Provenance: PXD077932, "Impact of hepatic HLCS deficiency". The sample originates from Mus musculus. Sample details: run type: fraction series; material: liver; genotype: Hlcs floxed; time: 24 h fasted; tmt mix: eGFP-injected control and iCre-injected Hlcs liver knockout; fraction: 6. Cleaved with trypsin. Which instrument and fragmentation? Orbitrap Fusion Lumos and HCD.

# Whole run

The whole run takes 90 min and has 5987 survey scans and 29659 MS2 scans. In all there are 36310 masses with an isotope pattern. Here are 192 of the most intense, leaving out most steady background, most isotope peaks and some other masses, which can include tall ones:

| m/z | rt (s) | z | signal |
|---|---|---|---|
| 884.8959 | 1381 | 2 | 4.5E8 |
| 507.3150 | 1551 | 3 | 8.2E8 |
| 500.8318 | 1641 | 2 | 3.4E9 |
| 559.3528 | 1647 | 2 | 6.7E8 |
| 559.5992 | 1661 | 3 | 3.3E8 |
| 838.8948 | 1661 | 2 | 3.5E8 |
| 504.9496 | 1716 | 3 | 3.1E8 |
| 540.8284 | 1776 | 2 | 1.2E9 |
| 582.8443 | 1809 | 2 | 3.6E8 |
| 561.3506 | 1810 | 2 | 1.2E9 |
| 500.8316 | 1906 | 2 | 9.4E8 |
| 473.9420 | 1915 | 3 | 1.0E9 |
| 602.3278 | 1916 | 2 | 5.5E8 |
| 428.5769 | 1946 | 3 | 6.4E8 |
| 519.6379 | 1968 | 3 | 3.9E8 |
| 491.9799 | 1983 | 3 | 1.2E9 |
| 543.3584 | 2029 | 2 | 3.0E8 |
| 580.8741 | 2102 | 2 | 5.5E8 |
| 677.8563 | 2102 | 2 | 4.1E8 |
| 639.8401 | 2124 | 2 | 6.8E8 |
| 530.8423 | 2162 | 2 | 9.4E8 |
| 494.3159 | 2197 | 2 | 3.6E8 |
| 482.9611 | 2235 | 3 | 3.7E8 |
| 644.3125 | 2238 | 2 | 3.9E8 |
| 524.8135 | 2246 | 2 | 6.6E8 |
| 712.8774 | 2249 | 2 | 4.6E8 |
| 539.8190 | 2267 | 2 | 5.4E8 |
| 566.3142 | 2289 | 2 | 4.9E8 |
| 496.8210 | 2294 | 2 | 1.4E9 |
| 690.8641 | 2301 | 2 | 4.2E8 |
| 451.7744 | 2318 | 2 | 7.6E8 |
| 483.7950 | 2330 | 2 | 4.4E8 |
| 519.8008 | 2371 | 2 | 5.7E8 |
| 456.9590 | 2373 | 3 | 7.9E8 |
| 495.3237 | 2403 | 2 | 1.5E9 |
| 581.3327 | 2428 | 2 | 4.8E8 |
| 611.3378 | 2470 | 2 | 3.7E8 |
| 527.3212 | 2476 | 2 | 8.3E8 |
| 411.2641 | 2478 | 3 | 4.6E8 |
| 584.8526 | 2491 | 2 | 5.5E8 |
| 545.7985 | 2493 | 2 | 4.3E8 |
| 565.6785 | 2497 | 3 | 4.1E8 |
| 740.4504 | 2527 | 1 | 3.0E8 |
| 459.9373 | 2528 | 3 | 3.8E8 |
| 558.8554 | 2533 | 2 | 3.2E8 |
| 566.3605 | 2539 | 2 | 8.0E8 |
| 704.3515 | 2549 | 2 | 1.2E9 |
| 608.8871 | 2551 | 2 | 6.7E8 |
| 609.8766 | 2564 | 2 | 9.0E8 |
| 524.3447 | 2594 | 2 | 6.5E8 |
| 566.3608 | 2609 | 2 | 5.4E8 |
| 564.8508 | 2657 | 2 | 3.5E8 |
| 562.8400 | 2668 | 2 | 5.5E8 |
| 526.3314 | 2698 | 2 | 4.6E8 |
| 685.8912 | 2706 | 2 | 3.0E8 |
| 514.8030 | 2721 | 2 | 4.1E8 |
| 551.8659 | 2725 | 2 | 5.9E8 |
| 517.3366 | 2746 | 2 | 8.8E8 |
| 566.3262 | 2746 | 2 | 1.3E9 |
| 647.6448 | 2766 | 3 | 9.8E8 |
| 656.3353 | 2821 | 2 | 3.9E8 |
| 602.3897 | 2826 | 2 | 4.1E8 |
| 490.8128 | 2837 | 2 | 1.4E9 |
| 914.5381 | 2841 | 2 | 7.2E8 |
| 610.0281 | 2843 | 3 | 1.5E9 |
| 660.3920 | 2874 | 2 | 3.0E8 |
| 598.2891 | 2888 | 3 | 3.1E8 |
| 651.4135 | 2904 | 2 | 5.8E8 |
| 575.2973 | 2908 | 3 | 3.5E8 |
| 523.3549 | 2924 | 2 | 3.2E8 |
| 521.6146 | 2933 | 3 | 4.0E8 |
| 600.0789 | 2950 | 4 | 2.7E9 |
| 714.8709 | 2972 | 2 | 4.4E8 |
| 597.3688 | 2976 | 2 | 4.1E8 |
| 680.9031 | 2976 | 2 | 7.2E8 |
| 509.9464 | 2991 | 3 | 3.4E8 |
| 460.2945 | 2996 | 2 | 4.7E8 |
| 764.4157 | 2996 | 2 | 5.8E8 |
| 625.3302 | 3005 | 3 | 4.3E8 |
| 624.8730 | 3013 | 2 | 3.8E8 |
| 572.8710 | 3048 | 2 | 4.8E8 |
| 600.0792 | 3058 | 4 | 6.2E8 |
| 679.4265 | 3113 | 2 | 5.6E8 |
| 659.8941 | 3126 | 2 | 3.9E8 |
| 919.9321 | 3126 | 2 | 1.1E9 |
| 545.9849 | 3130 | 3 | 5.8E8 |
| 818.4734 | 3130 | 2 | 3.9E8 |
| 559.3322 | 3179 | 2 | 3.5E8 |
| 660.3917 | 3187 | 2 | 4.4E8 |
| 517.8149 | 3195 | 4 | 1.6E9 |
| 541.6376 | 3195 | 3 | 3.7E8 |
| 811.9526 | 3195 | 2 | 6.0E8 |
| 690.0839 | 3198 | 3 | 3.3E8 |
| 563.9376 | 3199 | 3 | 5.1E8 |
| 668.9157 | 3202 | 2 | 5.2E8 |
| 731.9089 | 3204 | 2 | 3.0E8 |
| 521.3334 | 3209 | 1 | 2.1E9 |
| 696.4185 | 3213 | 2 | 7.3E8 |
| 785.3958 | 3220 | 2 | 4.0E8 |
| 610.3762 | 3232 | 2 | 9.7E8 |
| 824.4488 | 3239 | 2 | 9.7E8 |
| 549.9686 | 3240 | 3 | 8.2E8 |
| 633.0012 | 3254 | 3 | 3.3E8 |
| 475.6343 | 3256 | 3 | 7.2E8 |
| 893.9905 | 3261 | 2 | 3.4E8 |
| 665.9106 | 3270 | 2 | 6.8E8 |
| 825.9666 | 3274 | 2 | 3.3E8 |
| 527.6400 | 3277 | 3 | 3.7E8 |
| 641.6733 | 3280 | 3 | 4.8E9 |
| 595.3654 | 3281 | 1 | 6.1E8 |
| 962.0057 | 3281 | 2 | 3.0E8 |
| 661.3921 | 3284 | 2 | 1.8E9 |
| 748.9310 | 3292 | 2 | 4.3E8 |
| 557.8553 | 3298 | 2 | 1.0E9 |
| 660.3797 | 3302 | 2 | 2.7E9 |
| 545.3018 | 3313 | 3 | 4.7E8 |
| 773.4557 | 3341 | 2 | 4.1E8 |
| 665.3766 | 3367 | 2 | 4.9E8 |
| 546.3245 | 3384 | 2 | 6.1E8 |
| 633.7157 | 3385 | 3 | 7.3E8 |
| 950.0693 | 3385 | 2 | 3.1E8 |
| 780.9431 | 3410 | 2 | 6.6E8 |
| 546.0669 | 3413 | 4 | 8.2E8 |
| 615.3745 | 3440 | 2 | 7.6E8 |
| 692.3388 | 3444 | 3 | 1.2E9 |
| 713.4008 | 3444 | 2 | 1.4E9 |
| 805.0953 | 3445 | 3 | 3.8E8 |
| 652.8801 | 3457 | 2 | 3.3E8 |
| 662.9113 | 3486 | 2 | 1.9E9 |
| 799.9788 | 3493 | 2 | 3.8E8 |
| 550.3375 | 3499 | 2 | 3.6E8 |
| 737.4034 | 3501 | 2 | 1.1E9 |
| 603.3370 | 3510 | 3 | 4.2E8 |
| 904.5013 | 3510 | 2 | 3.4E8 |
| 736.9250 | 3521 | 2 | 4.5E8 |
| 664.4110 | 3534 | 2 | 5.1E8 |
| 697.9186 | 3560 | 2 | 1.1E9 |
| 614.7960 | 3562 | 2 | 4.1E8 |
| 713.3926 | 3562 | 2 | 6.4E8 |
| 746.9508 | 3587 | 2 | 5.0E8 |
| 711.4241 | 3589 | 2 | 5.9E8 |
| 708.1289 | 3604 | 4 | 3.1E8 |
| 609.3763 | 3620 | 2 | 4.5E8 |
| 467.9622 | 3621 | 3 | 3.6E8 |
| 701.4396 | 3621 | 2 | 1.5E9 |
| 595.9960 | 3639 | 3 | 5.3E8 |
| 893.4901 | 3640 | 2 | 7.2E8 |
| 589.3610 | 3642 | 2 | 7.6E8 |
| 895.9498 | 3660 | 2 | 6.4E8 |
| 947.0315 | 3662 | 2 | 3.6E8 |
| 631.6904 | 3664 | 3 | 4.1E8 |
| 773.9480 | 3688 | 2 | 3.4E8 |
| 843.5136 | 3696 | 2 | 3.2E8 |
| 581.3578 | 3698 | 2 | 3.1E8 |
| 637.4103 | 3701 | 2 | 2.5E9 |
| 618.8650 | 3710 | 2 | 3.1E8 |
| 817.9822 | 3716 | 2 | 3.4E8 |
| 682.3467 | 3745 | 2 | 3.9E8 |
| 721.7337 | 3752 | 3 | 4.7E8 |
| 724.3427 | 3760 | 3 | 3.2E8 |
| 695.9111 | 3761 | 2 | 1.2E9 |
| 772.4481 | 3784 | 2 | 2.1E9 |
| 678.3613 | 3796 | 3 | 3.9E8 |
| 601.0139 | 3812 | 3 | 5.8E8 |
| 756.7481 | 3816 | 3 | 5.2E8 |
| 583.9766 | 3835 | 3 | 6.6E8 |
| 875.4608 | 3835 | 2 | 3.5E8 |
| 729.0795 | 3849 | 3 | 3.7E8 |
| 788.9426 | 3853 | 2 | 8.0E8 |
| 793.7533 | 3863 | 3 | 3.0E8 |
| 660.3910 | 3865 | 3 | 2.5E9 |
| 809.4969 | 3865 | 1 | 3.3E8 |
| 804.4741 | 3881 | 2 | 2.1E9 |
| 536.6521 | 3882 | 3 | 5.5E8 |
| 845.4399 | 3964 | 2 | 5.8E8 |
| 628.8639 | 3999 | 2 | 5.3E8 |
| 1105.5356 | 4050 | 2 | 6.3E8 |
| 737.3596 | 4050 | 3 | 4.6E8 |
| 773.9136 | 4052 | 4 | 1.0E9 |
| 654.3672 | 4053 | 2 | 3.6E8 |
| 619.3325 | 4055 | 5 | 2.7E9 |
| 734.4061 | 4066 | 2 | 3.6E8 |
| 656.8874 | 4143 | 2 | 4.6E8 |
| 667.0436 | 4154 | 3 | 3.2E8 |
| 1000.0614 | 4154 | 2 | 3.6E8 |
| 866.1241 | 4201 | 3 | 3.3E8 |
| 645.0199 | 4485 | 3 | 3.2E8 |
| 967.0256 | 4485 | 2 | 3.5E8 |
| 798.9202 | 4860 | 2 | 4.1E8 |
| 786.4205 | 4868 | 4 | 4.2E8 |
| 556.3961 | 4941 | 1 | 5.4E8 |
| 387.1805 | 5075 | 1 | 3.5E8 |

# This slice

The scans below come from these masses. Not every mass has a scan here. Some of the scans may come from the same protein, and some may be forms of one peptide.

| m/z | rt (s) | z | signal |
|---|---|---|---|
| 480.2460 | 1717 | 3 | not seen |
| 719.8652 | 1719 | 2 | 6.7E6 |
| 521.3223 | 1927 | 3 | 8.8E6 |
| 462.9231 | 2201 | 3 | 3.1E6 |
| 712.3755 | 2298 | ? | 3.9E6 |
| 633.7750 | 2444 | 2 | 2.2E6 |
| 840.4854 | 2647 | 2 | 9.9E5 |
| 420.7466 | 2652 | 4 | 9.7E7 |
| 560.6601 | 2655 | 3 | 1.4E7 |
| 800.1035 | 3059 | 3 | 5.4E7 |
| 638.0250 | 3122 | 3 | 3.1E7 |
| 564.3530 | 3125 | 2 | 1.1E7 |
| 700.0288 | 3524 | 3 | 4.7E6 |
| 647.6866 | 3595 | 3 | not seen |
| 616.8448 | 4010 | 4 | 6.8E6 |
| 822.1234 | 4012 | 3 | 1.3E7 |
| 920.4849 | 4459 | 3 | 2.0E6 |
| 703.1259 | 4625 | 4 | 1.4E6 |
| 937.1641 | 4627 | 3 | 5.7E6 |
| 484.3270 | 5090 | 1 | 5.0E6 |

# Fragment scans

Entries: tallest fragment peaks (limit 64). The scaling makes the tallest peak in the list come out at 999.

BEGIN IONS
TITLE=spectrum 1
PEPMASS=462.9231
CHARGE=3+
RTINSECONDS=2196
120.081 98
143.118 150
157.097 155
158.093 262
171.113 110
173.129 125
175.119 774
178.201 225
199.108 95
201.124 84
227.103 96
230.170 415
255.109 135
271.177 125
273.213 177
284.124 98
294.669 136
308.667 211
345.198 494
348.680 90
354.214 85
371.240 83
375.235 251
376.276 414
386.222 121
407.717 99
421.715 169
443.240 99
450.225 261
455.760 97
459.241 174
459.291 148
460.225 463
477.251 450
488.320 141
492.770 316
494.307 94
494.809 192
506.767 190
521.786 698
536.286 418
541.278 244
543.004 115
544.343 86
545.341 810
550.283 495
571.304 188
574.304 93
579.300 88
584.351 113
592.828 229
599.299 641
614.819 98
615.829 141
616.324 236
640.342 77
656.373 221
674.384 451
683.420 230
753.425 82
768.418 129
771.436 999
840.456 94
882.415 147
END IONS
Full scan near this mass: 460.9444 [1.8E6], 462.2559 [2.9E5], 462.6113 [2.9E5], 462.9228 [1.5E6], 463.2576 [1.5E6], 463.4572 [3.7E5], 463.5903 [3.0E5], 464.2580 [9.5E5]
Peak annotations: 143.118 = int. GL-CO, 158.093 = y1-NH3, 171.113 = int. GL, 173.129 = int. LS-CO, 175.119 = y1, 199.108 = int. PE-CO, 201.124 = int. LS, 227.103 = int. PE, 230.170 = intact tag, 271.177 = y2-NH3, 284.124 = int. PEG, 308.667 = b3^2, 345.198 = b1, 348.680 = b4-NH3^2, 375.235 = y3, 386.222 = y7^2, 421.715 = b5^2, 450.225 = b6^2, 455.760 = y8-NH3^2, 460.225 = b2, 488.320 = y4, 506.767 = b7^2, 521.786 = y9^2, 541.278 = b8-H2O^2, 545.341 = y5, 550.283 = b8^2, 599.299 = b3-NH3, 616.324 = b3, 656.373 = y6-H2O, 674.384 = y6, 753.425 = y7-H2O, 771.436 = y7, 882.415 = b6-NH3
Peptide matches:
  [TMT6plex]-DDRPEGLSLR | high
From: Afamin (Afm, O89020)

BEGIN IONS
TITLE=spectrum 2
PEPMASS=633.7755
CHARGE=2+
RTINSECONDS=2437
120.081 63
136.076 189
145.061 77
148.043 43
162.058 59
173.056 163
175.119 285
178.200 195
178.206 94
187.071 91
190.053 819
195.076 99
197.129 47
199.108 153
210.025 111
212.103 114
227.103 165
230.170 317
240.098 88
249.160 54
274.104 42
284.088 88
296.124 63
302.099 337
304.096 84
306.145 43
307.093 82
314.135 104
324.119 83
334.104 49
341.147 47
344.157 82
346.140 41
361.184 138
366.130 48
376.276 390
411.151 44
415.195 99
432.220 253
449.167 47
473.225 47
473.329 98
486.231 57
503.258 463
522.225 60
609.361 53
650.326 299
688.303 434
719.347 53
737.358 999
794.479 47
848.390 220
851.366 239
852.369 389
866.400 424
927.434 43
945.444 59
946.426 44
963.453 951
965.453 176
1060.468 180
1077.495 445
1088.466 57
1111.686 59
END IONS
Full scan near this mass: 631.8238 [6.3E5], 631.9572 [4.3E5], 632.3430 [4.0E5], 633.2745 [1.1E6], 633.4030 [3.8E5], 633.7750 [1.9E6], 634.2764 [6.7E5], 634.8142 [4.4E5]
Peak annotations: 120.081 = F immonium, 162.058 = a1, 175.119 = y1, 187.071 = int. GE, 190.053 = b1, 199.108 = int. PE-CO, 212.103 = int. NP, 227.103 = int. PE, 240.098 = b2-CH4SO, 296.124 = int. PES-H2O, 304.096 = b2, 306.145 = int. SFA, 314.135 = int. PES, 341.147 = int. NPE, 344.157 = y3-NH3, 361.184 = y3, 415.195 = y4-NH3, 432.220 = y4, 473.225 = y9-H2O^2, 486.231 = y5-NH3, 503.258 = y5, 650.326 = y6, 719.347 = y7-H2O, 737.358 = y7, 848.390 = y8-H2O, 866.400 = y8, 945.444 = y9-H2O, 946.426 = y9-NH3, 963.453 = y9, 1060.468 = y10-NH3, 1077.495 = y10
Peptide matches:
  [Acetyl]-M[Oxidation]NPESFAAGER | high
From: O-phosphoseryl-tRNA(Sec) selenium transferase (Sepsecs, Q6P6M7)

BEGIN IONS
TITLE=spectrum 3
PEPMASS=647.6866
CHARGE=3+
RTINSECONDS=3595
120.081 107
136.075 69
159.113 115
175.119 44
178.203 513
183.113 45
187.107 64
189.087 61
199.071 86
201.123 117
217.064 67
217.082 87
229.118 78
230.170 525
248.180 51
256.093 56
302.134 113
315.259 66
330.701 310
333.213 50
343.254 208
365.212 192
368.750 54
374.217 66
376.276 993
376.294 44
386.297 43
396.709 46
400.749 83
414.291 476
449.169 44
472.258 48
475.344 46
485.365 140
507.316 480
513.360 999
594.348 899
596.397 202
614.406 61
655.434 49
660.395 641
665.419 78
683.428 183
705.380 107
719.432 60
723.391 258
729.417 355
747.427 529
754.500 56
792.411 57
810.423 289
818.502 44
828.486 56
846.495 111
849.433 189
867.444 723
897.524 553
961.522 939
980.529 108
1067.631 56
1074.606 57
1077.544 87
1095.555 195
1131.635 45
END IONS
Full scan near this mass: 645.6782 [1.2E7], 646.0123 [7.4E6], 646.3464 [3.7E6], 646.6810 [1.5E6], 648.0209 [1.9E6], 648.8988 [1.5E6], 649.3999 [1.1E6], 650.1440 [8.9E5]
Peak annotations: 159.113 = int. SV-CO, 187.107 = int. SV, 189.087 = int. SE-CO, 199.071 = int. SE-H2O, 201.123 = int. DL-CO, 217.082 = int. SE, 229.118 = int. DL, 230.170 = intact tag, 302.134 = int. SVD, 315.259 = a1, 343.254 = b1, 376.276 = y1, 386.297 = a2, 396.709 = y5-H2O^2, 414.291 = b2, 449.169 = int. M[Oxidation]SVD, 485.365 = a3, 507.316 = y2, 513.360 = b3, 594.348 = y3, 596.397 = b4-CH4SO, 660.395 = b4, 683.428 = b5-CH4SO, 705.380 = y4-H2O, 719.432 = a5, 723.391 = y4, 729.417 = b5-H2O, 747.427 = b5, 792.411 = y5-H2O, 810.423 = y5, 818.502 = a6, 828.486 = b6-H2O, 846.495 = b6, 849.433 = y6-H2O, 867.444 = y6, 897.524 = b7-CH4SO, 961.522 = b7, 980.529 = y7, 1067.631 = b9-CH4SO, 1074.606 = b8, 1077.544 = y8-H2O, 1095.555 = y8, 1131.635 = b9
Peptide matches:
  [TMT6plex]-LAVM[Oxidation]SVDLGSESMK[TMT6plex] | high
From: Hypoxia up-regulated protein 1 (Hyou1, Q9JKR6)

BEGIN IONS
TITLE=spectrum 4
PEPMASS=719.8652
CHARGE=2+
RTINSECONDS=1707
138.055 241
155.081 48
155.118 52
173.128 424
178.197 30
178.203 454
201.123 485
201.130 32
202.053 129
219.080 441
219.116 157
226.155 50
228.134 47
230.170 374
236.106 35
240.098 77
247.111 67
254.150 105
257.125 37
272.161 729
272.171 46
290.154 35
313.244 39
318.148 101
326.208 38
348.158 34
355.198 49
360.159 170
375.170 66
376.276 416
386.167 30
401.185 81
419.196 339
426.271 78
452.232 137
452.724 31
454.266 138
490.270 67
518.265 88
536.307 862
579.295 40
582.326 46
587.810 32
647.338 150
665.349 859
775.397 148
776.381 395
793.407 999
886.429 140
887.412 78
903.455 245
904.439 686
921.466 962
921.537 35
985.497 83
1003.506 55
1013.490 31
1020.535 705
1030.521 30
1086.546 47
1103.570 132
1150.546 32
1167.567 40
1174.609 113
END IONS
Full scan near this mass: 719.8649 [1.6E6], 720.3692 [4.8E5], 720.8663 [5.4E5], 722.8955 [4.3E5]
Peak annotations: 173.128 = a2, 201.123 = b2, 219.080 = int. AM[Oxidation], 219.116 = int. M[Oxidation]V-CO, 228.134 = int. VQ, 230.170 = intact tag, 247.111 = int. M[Oxidation]V, 254.150 = b3-H2O, 257.125 = int. QQ, 272.161 = b3, 318.148 = int. AM[Oxidation]V, 355.198 = b4-CH4SO, 375.170 = int. M[Oxidation]VQ, 376.276 = y1, 386.167 = int. QQE, 401.185 = b4-H2O, 419.196 = b4, 452.232 = y5-H2O^2, 452.724 = y5-NH3^2, 454.266 = b5-CH4SO, 490.270 = a5, 518.265 = b5, 536.307 = y2, 582.326 = b6-CH4SO, 647.338 = y3-H2O, 665.349 = y3, 775.397 = y4-H2O, 776.381 = y4-NH3, 793.407 = y4, 903.455 = y5-H2O, 904.439 = y5-NH3, 921.466 = y5, 1003.506 = y6-NH3, 1020.535 = y6, 1103.570 = y7-CH4SO, 1150.546 = y7-NH3, 1167.567 = y7, 1174.609 = y8-CH4SO
Peptide matches:
  SLAM[Oxidation]VQQEC[Carbamidomethyl]K[TMT6plex] | high
From: Afamin (Afm, O89020)

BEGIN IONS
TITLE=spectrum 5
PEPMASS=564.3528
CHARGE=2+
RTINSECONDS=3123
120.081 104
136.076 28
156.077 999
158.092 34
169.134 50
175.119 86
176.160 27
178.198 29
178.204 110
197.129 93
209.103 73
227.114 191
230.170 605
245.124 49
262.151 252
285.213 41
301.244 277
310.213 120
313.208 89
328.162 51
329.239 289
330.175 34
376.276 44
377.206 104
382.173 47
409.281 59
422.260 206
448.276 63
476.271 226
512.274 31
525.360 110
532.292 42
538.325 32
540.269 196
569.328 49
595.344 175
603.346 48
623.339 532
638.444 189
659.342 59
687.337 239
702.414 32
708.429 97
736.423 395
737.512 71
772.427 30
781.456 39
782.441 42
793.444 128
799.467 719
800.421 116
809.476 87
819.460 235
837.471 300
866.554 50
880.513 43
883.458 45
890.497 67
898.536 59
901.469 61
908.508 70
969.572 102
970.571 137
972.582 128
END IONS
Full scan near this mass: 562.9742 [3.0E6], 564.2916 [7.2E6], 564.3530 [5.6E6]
Peak annotations: 158.092 = y1-NH3, 175.119 = y1, 230.170 = intact tag, 245.124 = y2-NH3, 262.151 = y2, 301.244 = a1, 310.213 = int. PVL, 329.239 = b1, 409.281 = int. PVLV, 525.360 = b3, 538.325 = int. PVLVE, 603.346 = y5, 638.444 = b4, 702.414 = y6, 737.512 = b5, 781.456 = y7-H2O, 782.441 = y7-NH3, 799.467 = y7, 866.554 = b6
Peptide matches:
  [TMT6plex]-VPVLVESR | high
From: Sulfhydryl oxidase 1 (Qsox1, Q8BND5)

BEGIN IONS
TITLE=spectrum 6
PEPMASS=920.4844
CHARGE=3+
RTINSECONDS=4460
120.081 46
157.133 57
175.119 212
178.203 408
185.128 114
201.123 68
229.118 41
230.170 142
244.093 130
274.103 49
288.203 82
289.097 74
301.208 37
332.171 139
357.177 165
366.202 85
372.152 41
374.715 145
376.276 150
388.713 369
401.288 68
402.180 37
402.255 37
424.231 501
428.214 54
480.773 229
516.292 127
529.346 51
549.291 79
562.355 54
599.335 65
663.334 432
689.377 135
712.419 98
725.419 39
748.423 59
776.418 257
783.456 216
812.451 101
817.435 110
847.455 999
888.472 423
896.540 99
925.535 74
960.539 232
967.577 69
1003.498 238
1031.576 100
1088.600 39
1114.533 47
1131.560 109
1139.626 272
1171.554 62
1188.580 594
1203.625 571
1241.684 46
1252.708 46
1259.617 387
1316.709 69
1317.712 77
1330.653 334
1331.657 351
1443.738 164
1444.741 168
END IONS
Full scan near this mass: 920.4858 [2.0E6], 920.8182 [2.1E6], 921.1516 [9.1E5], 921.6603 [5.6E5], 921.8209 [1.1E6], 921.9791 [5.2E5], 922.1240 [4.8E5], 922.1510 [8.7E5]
Peak annotations: 157.133 = int. LA-CO, 175.119 = y1, 185.128 = int. LA, 201.123 = int. DI-CO, 229.118 = int. DI, 230.170 = intact tag, 244.093 = int. QD, 288.203 = y2, 289.097 = int. QC[Carbamidomethyl], 301.208 = b1, 357.177 = int. LAGD, 372.152 = int. AGQD, 401.288 = y3, 402.180 = int. C[Carbamidomethyl]QL, 402.255 = b2, 529.346 = y4, 549.291 = b3, 599.335 = b4-CH4SO, 663.334 = b4, 689.377 = y5, 712.419 = b5-CH4SO, 748.423 = a5, 776.418 = b5, 783.456 = b6-CH4SO, 817.435 = y6, 847.455 = b6, 888.472 = y7, 896.540 = b7-CH4SO, 960.539 = b7, 967.577 = b8-CH4SO, 1003.498 = y8, 1031.576 = b8, 1088.600 = b9, 1114.533 = y9-NH3, 1131.560 = y9, 1139.626 = b10-CH4SO, 1171.554 = y10-NH3, 1188.580 = y10, 1203.625 = b10, 1252.708 = b11-CH4SO, 1259.617 = y11, 1316.709 = b11, 1317.712 = b11 iso1, 1330.653 = y12, 1331.657 = y12 iso1, 1443.738 = y13, 1444.741 = y13 iso1
Peptide matches:
  [TMT6plex]-ATM[Oxidation]NLALAGDILAAGQDAQC[Carbamidomethyl]QLLR | high
From: Guanine nucleotide-exchange factor SEC12 (Preb, Q9WUQ2)

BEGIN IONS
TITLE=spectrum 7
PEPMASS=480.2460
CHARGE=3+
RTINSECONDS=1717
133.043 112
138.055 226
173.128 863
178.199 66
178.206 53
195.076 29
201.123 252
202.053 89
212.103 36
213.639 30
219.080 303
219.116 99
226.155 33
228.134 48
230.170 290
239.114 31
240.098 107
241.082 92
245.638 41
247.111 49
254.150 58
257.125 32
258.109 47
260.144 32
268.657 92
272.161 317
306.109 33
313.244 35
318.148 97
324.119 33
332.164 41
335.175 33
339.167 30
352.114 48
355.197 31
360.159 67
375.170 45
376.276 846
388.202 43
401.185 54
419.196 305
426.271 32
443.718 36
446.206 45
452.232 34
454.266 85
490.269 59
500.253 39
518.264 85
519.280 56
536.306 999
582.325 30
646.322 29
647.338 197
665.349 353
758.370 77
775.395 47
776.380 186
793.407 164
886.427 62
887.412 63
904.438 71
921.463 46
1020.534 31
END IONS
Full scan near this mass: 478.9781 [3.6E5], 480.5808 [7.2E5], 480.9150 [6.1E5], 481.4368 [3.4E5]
Same neutral mass as scan 4, in a different charge state and at about the same time. The peaks in common include that scan's b4, b5, y1, y2, y3, y4, y5 and y6.
Peak annotations: 133.043 = C(cam) immonium, 173.128 = a2, 201.123 = b2, 219.080 = int. AM[Oxidation], 219.116 = int. M[Oxidation]V-CO, 228.134 = int. VQ, 230.170 = intact tag, 240.098 = int. QE-H2O, 247.111 = int. M[Oxidation]V, 254.150 = b3-H2O, 257.125 = int. QQ, 258.109 = int. QE, 260.144 = y2-NH3^2, 268.657 = y2^2, 272.161 = b3, 318.148 = int. AM[Oxidation]V, 332.164 = int. LAM[Oxidation], 355.197 = b4-CH4SO, 375.170 = int. M[Oxidation]VQ, 376.276 = y1, 388.202 = y4-H2O^2, 401.185 = b4-H2O, 419.196 = b4, 446.206 = int. AM[Oxidation]VQ, 452.232 = y5-H2O^2, 454.266 = b5-CH4SO, 490.269 = a5, 500.253 = b5-H2O, 518.264 = b5, 519.280 = y2-NH3, 536.306 = y2, 582.325 = b6-CH4SO, 646.322 = b6, 647.338 = y3-H2O, 665.349 = y3, 775.395 = y4-H2O, 776.380 = y4-NH3, 793.407 = y4, 904.438 = y5-NH3, 921.463 = y5, 1020.534 = y6
Peptide matches:
  SLAM[Oxidation]VQQEC[Carbamidomethyl]K[TMT6plex] | high
From: Afamin (Afm, O89020)

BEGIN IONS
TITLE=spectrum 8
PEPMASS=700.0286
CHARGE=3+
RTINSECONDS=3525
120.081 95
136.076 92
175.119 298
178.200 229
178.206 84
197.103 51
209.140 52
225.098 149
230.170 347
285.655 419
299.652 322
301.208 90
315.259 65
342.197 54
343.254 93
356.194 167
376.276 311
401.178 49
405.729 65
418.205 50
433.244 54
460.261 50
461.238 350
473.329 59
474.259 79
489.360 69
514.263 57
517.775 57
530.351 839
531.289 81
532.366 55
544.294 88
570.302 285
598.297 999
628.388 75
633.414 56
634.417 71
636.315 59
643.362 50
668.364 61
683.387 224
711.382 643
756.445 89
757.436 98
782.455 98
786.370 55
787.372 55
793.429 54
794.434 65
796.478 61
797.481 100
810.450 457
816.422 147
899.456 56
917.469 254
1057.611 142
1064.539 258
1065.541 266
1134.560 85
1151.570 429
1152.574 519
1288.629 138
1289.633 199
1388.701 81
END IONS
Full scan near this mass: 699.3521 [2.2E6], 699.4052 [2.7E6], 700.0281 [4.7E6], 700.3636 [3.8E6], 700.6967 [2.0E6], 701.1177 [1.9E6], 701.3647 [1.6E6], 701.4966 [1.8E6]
Peak annotations: 120.081 = F immonium, 175.119 = y1, 197.103 = int. HS-CO, 225.098 = int. HS, 230.170 = intact tag, 299.652 = b3^2, 301.208 = b1, 342.197 = y6-H2O^2, 356.194 = b4^2, 401.178 = y3-NH3, 405.729 = b5^2, 418.205 = y3, 433.244 = a2, 461.238 = b2, 474.259 = b6^2, 514.263 = y4-NH3, 517.775 = b7^2, 531.289 = y4, 570.302 = a3, 598.297 = b3, 683.387 = y6-H2O, 711.382 = b4, 782.455 = a5, 810.450 = b5, 816.422 = y7, 917.469 = y8, 1064.539 = y9, 1065.541 = y9 iso1, 1151.570 = y10, 1152.574 = y10 iso1, 1288.629 = y11, 1289.633 = y11 iso1
Peptide matches:
  [TMT6plex]-AC[Carbamidomethyl]HLVHSFTDAVIQDR | high
From: Cytochrome P450 CYP4F15 (Cyp4f15, Q99N18)

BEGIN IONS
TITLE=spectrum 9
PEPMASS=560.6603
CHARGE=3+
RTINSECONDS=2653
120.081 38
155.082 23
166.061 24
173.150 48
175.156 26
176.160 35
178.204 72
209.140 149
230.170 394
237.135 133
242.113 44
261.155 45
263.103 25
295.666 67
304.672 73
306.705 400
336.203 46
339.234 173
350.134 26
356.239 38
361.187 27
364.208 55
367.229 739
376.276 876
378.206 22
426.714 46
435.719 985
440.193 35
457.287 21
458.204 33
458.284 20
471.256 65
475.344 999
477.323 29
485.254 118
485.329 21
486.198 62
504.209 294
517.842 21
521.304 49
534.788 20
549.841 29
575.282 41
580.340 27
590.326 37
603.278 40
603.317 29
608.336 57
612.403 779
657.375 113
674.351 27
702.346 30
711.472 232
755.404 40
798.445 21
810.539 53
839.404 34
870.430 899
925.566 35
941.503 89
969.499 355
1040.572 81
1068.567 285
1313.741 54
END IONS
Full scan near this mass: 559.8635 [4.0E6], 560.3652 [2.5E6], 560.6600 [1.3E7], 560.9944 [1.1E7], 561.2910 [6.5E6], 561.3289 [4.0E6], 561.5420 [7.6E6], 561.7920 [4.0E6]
Peak annotations: 120.081 = F immonium, 155.082 = int. PG, 209.140 = int. VH-CO, 230.170 = intact tag, 237.135 = int. VH, 242.113 = int. PGS, 261.155 = b3^2, 263.103 = int. FD, 295.666 = b4-H2O^2, 304.672 = b4^2, 306.705 = y3^2, 336.203 = int. VVH, 339.234 = a1, 350.134 = int. SFD, 356.239 = y4^2, 367.229 = b1, 376.276 = y1, 378.206 = b5^2, 426.714 = b6-H2O^2, 435.719 = b6^2, 475.344 = y2, 485.254 = b7^2, 504.209 = int. PGSFD, 521.304 = b3, 534.788 = b8^2, 580.340 = y8^2, 590.326 = b4-H2O, 603.278 = int. PGSFDV, 603.317 = b9^2, 608.336 = b4, 612.403 = y3, 657.375 = y10^2, 711.472 = y4, 755.404 = b5, 810.539 = y5, 870.430 = b6, 925.566 = y6, 941.503 = a7, 969.499 = b7, 1040.572 = a8, 1068.567 = b8, 1313.741 = y10
Peptide matches:
  [TMT6plex]-HPGSFDVVHVK[TMT6plex] | high
From: Small ribosomal subunit protein eS4 (Rps4x, P62702)

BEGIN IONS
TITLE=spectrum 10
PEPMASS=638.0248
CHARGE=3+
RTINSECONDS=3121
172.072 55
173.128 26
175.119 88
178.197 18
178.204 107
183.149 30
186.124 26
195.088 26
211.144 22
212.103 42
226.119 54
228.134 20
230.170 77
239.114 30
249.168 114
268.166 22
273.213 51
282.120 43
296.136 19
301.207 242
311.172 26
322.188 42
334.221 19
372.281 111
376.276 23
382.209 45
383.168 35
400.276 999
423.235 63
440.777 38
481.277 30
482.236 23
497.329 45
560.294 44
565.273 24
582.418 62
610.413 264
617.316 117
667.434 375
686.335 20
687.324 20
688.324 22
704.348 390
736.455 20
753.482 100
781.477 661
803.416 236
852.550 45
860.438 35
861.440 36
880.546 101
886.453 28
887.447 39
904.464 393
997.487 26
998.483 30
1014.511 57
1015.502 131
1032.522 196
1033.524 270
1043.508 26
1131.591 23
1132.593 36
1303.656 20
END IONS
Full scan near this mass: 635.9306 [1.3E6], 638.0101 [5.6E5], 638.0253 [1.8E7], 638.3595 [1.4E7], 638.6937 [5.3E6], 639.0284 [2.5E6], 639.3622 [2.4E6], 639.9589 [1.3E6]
Peak annotations: 172.072 = int. GN, 175.119 = y1, 183.149 = int. PL-CO, 195.088 = int. GH, 211.144 = int. PL, 228.134 = int. VQ, 230.170 = intact tag, 239.114 = int. HT, 268.166 = int. PLG, 273.213 = a1, 282.120 = int. SGH, 296.136 = int. GHT, 301.207 = b1, 322.188 = y2, 372.281 = a2, 382.209 = int. PLGN, 383.168 = int. SGHT, 400.276 = b2, 423.235 = y3, 481.277 = int. PLGNV, 497.329 = b3, 560.294 = y4, 582.418 = a4, 610.413 = b4, 617.316 = y5, 667.434 = b5, 686.335 = y6-H2O, 687.324 = y6-NH3, 704.348 = y6, 753.482 = a6, 781.477 = b6, 803.416 = y7, 852.550 = a7, 880.546 = b7, 886.453 = y8-H2O, 904.464 = y8, 1014.511 = y9-H2O, 1015.502 = y9-NH3, 1032.522 = y9, 1131.591 = y10
Peptide matches:
  [TMT6plex]-AVPLGNVQTVSGHTFR | high
From: O-phosphoseryl-tRNA(Sec) selenium transferase (Sepsecs, Q6P6M7)

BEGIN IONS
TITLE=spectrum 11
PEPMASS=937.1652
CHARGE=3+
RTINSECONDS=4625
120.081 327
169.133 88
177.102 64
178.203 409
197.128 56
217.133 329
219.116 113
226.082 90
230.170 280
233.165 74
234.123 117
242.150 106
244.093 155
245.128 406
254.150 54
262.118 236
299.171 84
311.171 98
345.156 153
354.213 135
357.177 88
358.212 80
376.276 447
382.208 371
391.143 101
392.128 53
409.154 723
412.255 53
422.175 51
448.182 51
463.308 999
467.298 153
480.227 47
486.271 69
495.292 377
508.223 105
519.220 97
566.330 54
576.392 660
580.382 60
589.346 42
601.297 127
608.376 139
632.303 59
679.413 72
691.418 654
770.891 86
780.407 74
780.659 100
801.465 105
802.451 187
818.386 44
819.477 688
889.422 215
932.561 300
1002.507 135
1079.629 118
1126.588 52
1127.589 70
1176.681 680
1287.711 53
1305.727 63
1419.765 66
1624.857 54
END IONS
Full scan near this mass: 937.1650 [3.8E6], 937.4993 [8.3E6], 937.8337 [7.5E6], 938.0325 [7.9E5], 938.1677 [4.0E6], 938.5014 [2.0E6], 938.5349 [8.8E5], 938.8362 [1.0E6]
Peak annotations: 120.081 = F immonium, 169.133 = int. VP-CO, 197.128 = int. VP, 217.133 = int. PF-CO, 226.082 = int. NE-H2O, 230.170 = intact tag, 234.123 = a2, 242.150 = int. IQ, 244.093 = int. NE, 245.128 = int. PF, 254.150 = int. PVG, 262.118 = b2, 299.171 = int. GGAI, 311.171 = int. PVGG, 345.156 = b3-CH4SO, 357.177 = int. IQD, 358.212 = int. PFI, 376.276 = y1, 382.208 = int. PVGGA, 391.143 = b3-H2O, 392.128 = b3-NH3, 409.154 = b3, 448.182 = int. GFNE, 463.308 = y2, 480.227 = a4, 486.271 = int. PFIQ, 495.292 = int. PVGGAI, 508.223 = b4, 576.392 = y3, 601.297 = int. PFIQD, 691.418 = y4, 801.465 = y5-H2O, 802.451 = y5-NH3, 818.386 = b8, 819.477 = y5, 889.422 = b9, 932.561 = y6, 1002.507 = b10, 1079.629 = y7, 1176.681 = y8, 1287.711 = y9-H2O, 1305.727 = y9, 1419.765 = y10
Peptide matches:
  NFM[Oxidation]VPVGGAIIAGFNEPFIQDISK[TMT6plex] | high
From: O-phosphoseryl-tRNA(Sec) selenium transferase (Sepsecs, Q6P6M7)

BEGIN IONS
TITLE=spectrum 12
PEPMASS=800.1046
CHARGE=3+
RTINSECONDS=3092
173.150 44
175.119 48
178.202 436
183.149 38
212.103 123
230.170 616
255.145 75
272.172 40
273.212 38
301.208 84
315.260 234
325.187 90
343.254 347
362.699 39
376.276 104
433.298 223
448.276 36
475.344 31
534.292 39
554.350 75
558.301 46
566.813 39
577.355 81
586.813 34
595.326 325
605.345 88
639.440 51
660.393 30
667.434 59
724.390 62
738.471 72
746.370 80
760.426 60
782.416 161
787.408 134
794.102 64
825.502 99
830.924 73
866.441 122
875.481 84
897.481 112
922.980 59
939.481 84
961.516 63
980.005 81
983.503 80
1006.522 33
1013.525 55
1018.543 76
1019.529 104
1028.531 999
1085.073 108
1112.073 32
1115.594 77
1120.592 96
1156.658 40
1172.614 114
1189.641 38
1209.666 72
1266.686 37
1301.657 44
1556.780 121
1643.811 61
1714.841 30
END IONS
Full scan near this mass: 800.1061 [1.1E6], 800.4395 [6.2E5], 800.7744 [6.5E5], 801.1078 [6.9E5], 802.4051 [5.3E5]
Peak annotations: 175.119 = y1, 212.103 = int. PN, 230.170 = intact tag, 255.145 = y2-NH3, 272.172 = y2, 315.260 = a1, 325.187 = int. PNL, 343.254 = b1, 554.350 = b3, 558.301 = y11-NH3^2, 566.813 = y11^2, 586.813 = y12-NH3^2, 595.326 = y12^2, 639.440 = a4, 667.434 = b4, 738.471 = b5, 782.416 = y8, 787.408 = y16^2, 794.102 = parent-H2O^3, 825.502 = b6, 830.924 = y17^2, 866.441 = y18^2, 922.980 = y19^2, 980.005 = y20^2, 1018.543 = y10-NH3, 1028.531 = y21^2, 1115.594 = y11-NH3, 1172.614 = y12-NH3, 1189.641 = y12, 1209.666 = b10, 1266.686 = b11, 1301.657 = y13-NH3, 1556.780 = y16-NH3, 1643.811 = y17-NH3, 1714.841 = y18-NH3
Peptide matches:
  [TMT6plex]-LPNLASPSAEGPPRPSPGTAPR | high
From: Target of Myb1 membrane trafficking protein (Tom1, O88746)

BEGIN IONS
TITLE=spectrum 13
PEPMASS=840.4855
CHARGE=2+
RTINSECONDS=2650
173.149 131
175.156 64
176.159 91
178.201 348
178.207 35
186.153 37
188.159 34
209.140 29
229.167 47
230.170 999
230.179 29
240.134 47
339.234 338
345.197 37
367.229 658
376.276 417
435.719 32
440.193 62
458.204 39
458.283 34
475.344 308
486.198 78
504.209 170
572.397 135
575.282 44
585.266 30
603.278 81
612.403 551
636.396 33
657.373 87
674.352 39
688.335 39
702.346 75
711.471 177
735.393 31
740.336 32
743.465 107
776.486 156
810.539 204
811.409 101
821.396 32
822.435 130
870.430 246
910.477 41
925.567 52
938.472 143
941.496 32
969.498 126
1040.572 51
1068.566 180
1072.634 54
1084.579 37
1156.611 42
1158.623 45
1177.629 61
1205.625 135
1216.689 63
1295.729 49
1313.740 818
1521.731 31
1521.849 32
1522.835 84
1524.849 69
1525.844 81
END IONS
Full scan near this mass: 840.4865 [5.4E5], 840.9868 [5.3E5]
The same neutral mass as scan 9, at another charge and at about the same time. Shared peaks include that scan's y1, y2, y3, y4, y5, y6, y10 and y10^2.
Peak annotations: 230.170 = intact tag, 339.234 = a1, 367.229 = b1, 376.276 = y1, 435.719 = b6^2, 475.344 = y2, 504.209 = int. PGSFD, 603.278 = int. PGSFDV, 612.403 = y3, 657.373 = y10^2, 711.471 = y4, 810.539 = y5, 870.430 = b6, 925.567 = y6, 969.498 = b7, 1040.572 = a8, 1068.566 = b8, 1072.634 = y7, 1177.629 = a9, 1205.625 = b9, 1216.689 = y9, 1295.729 = y10-H2O, 1313.740 = y10
Peptide matches:
  [TMT6plex]-HPGSFDVVHVK[TMT6plex] | high
From: Small ribosomal subunit protein eS4 (Rps4x, P62702)

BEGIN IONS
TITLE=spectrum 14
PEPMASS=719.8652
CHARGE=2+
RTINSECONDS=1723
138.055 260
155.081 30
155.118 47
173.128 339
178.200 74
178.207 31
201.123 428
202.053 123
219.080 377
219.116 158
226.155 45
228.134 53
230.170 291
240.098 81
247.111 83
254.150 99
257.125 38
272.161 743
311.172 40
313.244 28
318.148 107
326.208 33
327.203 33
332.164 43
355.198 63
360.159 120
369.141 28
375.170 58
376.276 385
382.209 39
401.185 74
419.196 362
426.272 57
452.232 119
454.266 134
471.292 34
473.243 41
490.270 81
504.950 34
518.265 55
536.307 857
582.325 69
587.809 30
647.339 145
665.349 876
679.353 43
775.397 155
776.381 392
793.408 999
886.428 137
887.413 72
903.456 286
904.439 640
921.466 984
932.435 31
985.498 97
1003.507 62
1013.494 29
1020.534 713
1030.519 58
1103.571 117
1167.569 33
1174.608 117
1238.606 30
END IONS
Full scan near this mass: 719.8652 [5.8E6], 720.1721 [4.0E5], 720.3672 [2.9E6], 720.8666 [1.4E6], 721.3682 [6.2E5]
The same precursor as scan 4 and at about the same time. Recurring here: scan 4's b5, y1, y2, y3, y4, y5, y6 and y7.
Peak annotations: 173.128 = a2, 201.123 = b2, 219.080 = int. AM[Oxidation], 219.116 = int. M[Oxidation]V-CO, 228.134 = int. VQ, 230.170 = intact tag, 247.111 = int. M[Oxidation]V, 254.150 = b3-H2O, 257.125 = int. QQ, 272.161 = b3, 318.148 = int. AM[Oxidation]V, 332.164 = int. LAM[Oxidation], 355.198 = b4-CH4SO, 375.170 = int. M[Oxidation]VQ, 376.276 = y1, 401.185 = b4-H2O, 419.196 = b4, 452.232 = y5-H2O^2, 454.266 = b5-CH4SO, 490.270 = a5, 518.265 = b5, 536.307 = y2, 582.325 = b6-CH4SO, 647.339 = y3-H2O, 665.349 = y3, 775.397 = y4-H2O, 776.381 = y4-NH3, 793.408 = y4, 903.456 = y5-H2O, 904.439 = y5-NH3, 921.466 = y5, 1003.507 = y6-NH3, 1020.534 = y6, 1103.571 = y7-CH4SO, 1167.569 = y7, 1174.608 = y8-CH4SO, 1238.606 = y8
Peptide matches:
  SLAM[Oxidation]VQQEC[Carbamidomethyl]K[TMT6plex] | high
From: Afamin (Afm, O89020)

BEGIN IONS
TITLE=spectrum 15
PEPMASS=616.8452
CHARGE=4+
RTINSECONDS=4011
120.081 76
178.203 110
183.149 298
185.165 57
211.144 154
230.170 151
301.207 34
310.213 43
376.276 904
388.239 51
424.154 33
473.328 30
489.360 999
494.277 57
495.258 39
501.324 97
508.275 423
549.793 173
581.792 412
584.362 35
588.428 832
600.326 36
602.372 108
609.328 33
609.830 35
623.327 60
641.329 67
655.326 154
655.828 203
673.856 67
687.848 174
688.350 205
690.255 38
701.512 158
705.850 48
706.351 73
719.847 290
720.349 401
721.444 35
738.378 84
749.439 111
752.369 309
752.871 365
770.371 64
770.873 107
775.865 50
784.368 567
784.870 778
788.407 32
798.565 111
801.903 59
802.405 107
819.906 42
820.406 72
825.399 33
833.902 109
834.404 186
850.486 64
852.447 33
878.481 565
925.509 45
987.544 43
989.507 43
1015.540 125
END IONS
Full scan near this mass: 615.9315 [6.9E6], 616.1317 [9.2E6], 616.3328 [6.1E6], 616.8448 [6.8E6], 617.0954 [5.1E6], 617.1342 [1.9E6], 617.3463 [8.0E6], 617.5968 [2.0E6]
Peak annotations: 120.081 = F immonium, 183.149 = int. PI-CO, 211.144 = int. PI, 230.170 = intact tag, 301.207 = b1, 310.213 = int. VPI, 376.276 = y1, 388.239 = b2, 424.154 = int. M[Oxidation]FE, 473.328 = a3, 489.360 = y2, 501.324 = b3, 508.275 = b7^2, 581.792 = b8^2, 584.362 = b4-H2O, 588.428 = y3, 602.372 = b4, 655.326 = b9^2, 655.828 = b9^2 iso1, 701.512 = y4, 719.847 = b10^2, 720.349 = b10^2 iso1, 721.444 = a5, 749.439 = b5, 784.368 = b11^2, 784.870 = b11^2 iso1, 798.565 = y5, 833.902 = b12^2, 834.404 = b12^2 iso1, 850.486 = a6, 878.481 = b6, 987.544 = a7, 1015.540 = b7
Peptide matches:
  [TMT6plex]-ASITFEHM[Oxidation]FEEVPIVIK[TMT6plex] | high
From: Eukaryotic translation initiation factor 3 subunit H (Eif3h, Q91WK2)

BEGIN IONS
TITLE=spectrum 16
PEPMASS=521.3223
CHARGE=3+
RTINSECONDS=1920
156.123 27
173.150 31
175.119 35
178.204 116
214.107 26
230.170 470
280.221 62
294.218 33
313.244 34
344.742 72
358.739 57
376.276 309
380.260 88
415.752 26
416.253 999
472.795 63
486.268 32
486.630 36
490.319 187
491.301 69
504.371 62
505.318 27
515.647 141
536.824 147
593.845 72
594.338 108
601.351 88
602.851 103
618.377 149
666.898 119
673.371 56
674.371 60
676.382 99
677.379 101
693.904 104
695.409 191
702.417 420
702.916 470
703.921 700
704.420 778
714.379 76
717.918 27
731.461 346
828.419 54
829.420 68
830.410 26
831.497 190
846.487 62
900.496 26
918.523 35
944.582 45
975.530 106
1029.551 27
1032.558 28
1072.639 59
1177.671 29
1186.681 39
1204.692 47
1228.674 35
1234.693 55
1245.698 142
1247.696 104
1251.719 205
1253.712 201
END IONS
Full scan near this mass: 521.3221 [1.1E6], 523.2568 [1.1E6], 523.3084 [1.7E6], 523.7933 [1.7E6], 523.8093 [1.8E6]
Peak annotations: 230.170 = intact tag, 294.218 = b1^2, 358.739 = b2^2, 376.276 = y1, 416.253 = b3^2, 472.795 = b4^2, 490.319 = y2, 515.647 = parent-NH3^3, 536.824 = b5^2, 593.845 = b6^2, 601.351 = y3-NH3, 618.377 = y3, 731.461 = y4, 831.497 = b3, 846.487 = y5, 944.582 = b4, 975.530 = y6, 1072.639 = b5, 1186.681 = b6
Peptide matches:
  [TMT6plex]-K[TMT6plex]EDLQNK[TMT6plex] | high
From: Afamin (Afm, O89020)

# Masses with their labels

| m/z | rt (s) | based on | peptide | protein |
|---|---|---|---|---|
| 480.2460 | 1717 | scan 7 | SLAM[Oxidation]VQQEC[Carbamidomethyl]K[TMT6plex] | Afm |
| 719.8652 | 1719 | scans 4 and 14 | SLAM[Oxidation]VQQEC[Carbamidomethyl]K[TMT6plex] | Afm |
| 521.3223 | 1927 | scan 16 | [TMT6plex]-K[TMT6plex]EDLQNK[TMT6plex] | Afm |
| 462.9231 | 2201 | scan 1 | [TMT6plex]-DDRPEGLSLR | Afm |
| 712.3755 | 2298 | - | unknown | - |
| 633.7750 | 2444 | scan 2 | [Acetyl]-M[Oxidation]NPESFAAGER | Sepsecs |
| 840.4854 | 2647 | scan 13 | [TMT6plex]-HPGSFDVVHVK[TMT6plex] | Rps4x |
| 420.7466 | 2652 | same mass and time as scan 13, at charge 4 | [TMT6plex]-HPGSFDVVHVK[TMT6plex] | Rps4x |
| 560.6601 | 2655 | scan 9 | [TMT6plex]-HPGSFDVVHVK[TMT6plex] | Rps4x |
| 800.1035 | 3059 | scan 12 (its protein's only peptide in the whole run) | [TMT6plex]-LPNLASPSAEGPPRPSPGTAPR | Tom1 (rests on one peptide) |
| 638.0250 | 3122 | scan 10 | [TMT6plex]-AVPLGNVQTVSGHTFR | Sepsecs |
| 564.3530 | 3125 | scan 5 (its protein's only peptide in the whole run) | [TMT6plex]-VPVLVESR | Qsox1 (rests on one peptide) |
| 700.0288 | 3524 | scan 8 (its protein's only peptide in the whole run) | [TMT6plex]-AC[Carbamidomethyl]HLVHSFTDAVIQDR | Cyp4f15 (rests on one peptide) |
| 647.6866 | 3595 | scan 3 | [TMT6plex]-LAVM[Oxidation]SVDLGSESMK[TMT6plex] | Hyou1 |
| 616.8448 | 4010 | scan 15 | [TMT6plex]-ASITFEHM[Oxidation]FEEVPIVIK[TMT6plex] | Eif3h |
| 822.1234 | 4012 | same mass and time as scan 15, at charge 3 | [TMT6plex]-ASITFEHM[Oxidation]FEEVPIVIK[TMT6plex] | Eif3h |
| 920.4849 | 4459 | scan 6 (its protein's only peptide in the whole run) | [TMT6plex]-ATM[Oxidation]NLALAGDILAAGQDAQC[Carbamidomethyl]QLLR | Preb (rests on one peptide) |
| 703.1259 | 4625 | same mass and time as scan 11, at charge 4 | NFM[Oxidation]VPVGGAIIAGFNEPFIQDISK[TMT6plex] | Sepsecs |
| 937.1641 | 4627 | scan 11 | NFM[Oxidation]VPVGGAIIAGFNEPFIQDISK[TMT6plex] | Sepsecs |
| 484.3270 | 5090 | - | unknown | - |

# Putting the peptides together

- Scans 1, 4, 7, 14 and 16: 3 peptides of Afamin (Afm, O89020). These scans cover residues 320-329, 408-417 and 540-546 of its 608 residues.
- Scans 2, 10 and 11: 3 peptides of O-phosphoseryl-tRNA(Sec) selenium transferase (Sepsecs, Q6P6M7). These scans cover residues 1-11, 285-308 and 405-420 of its 504 residues.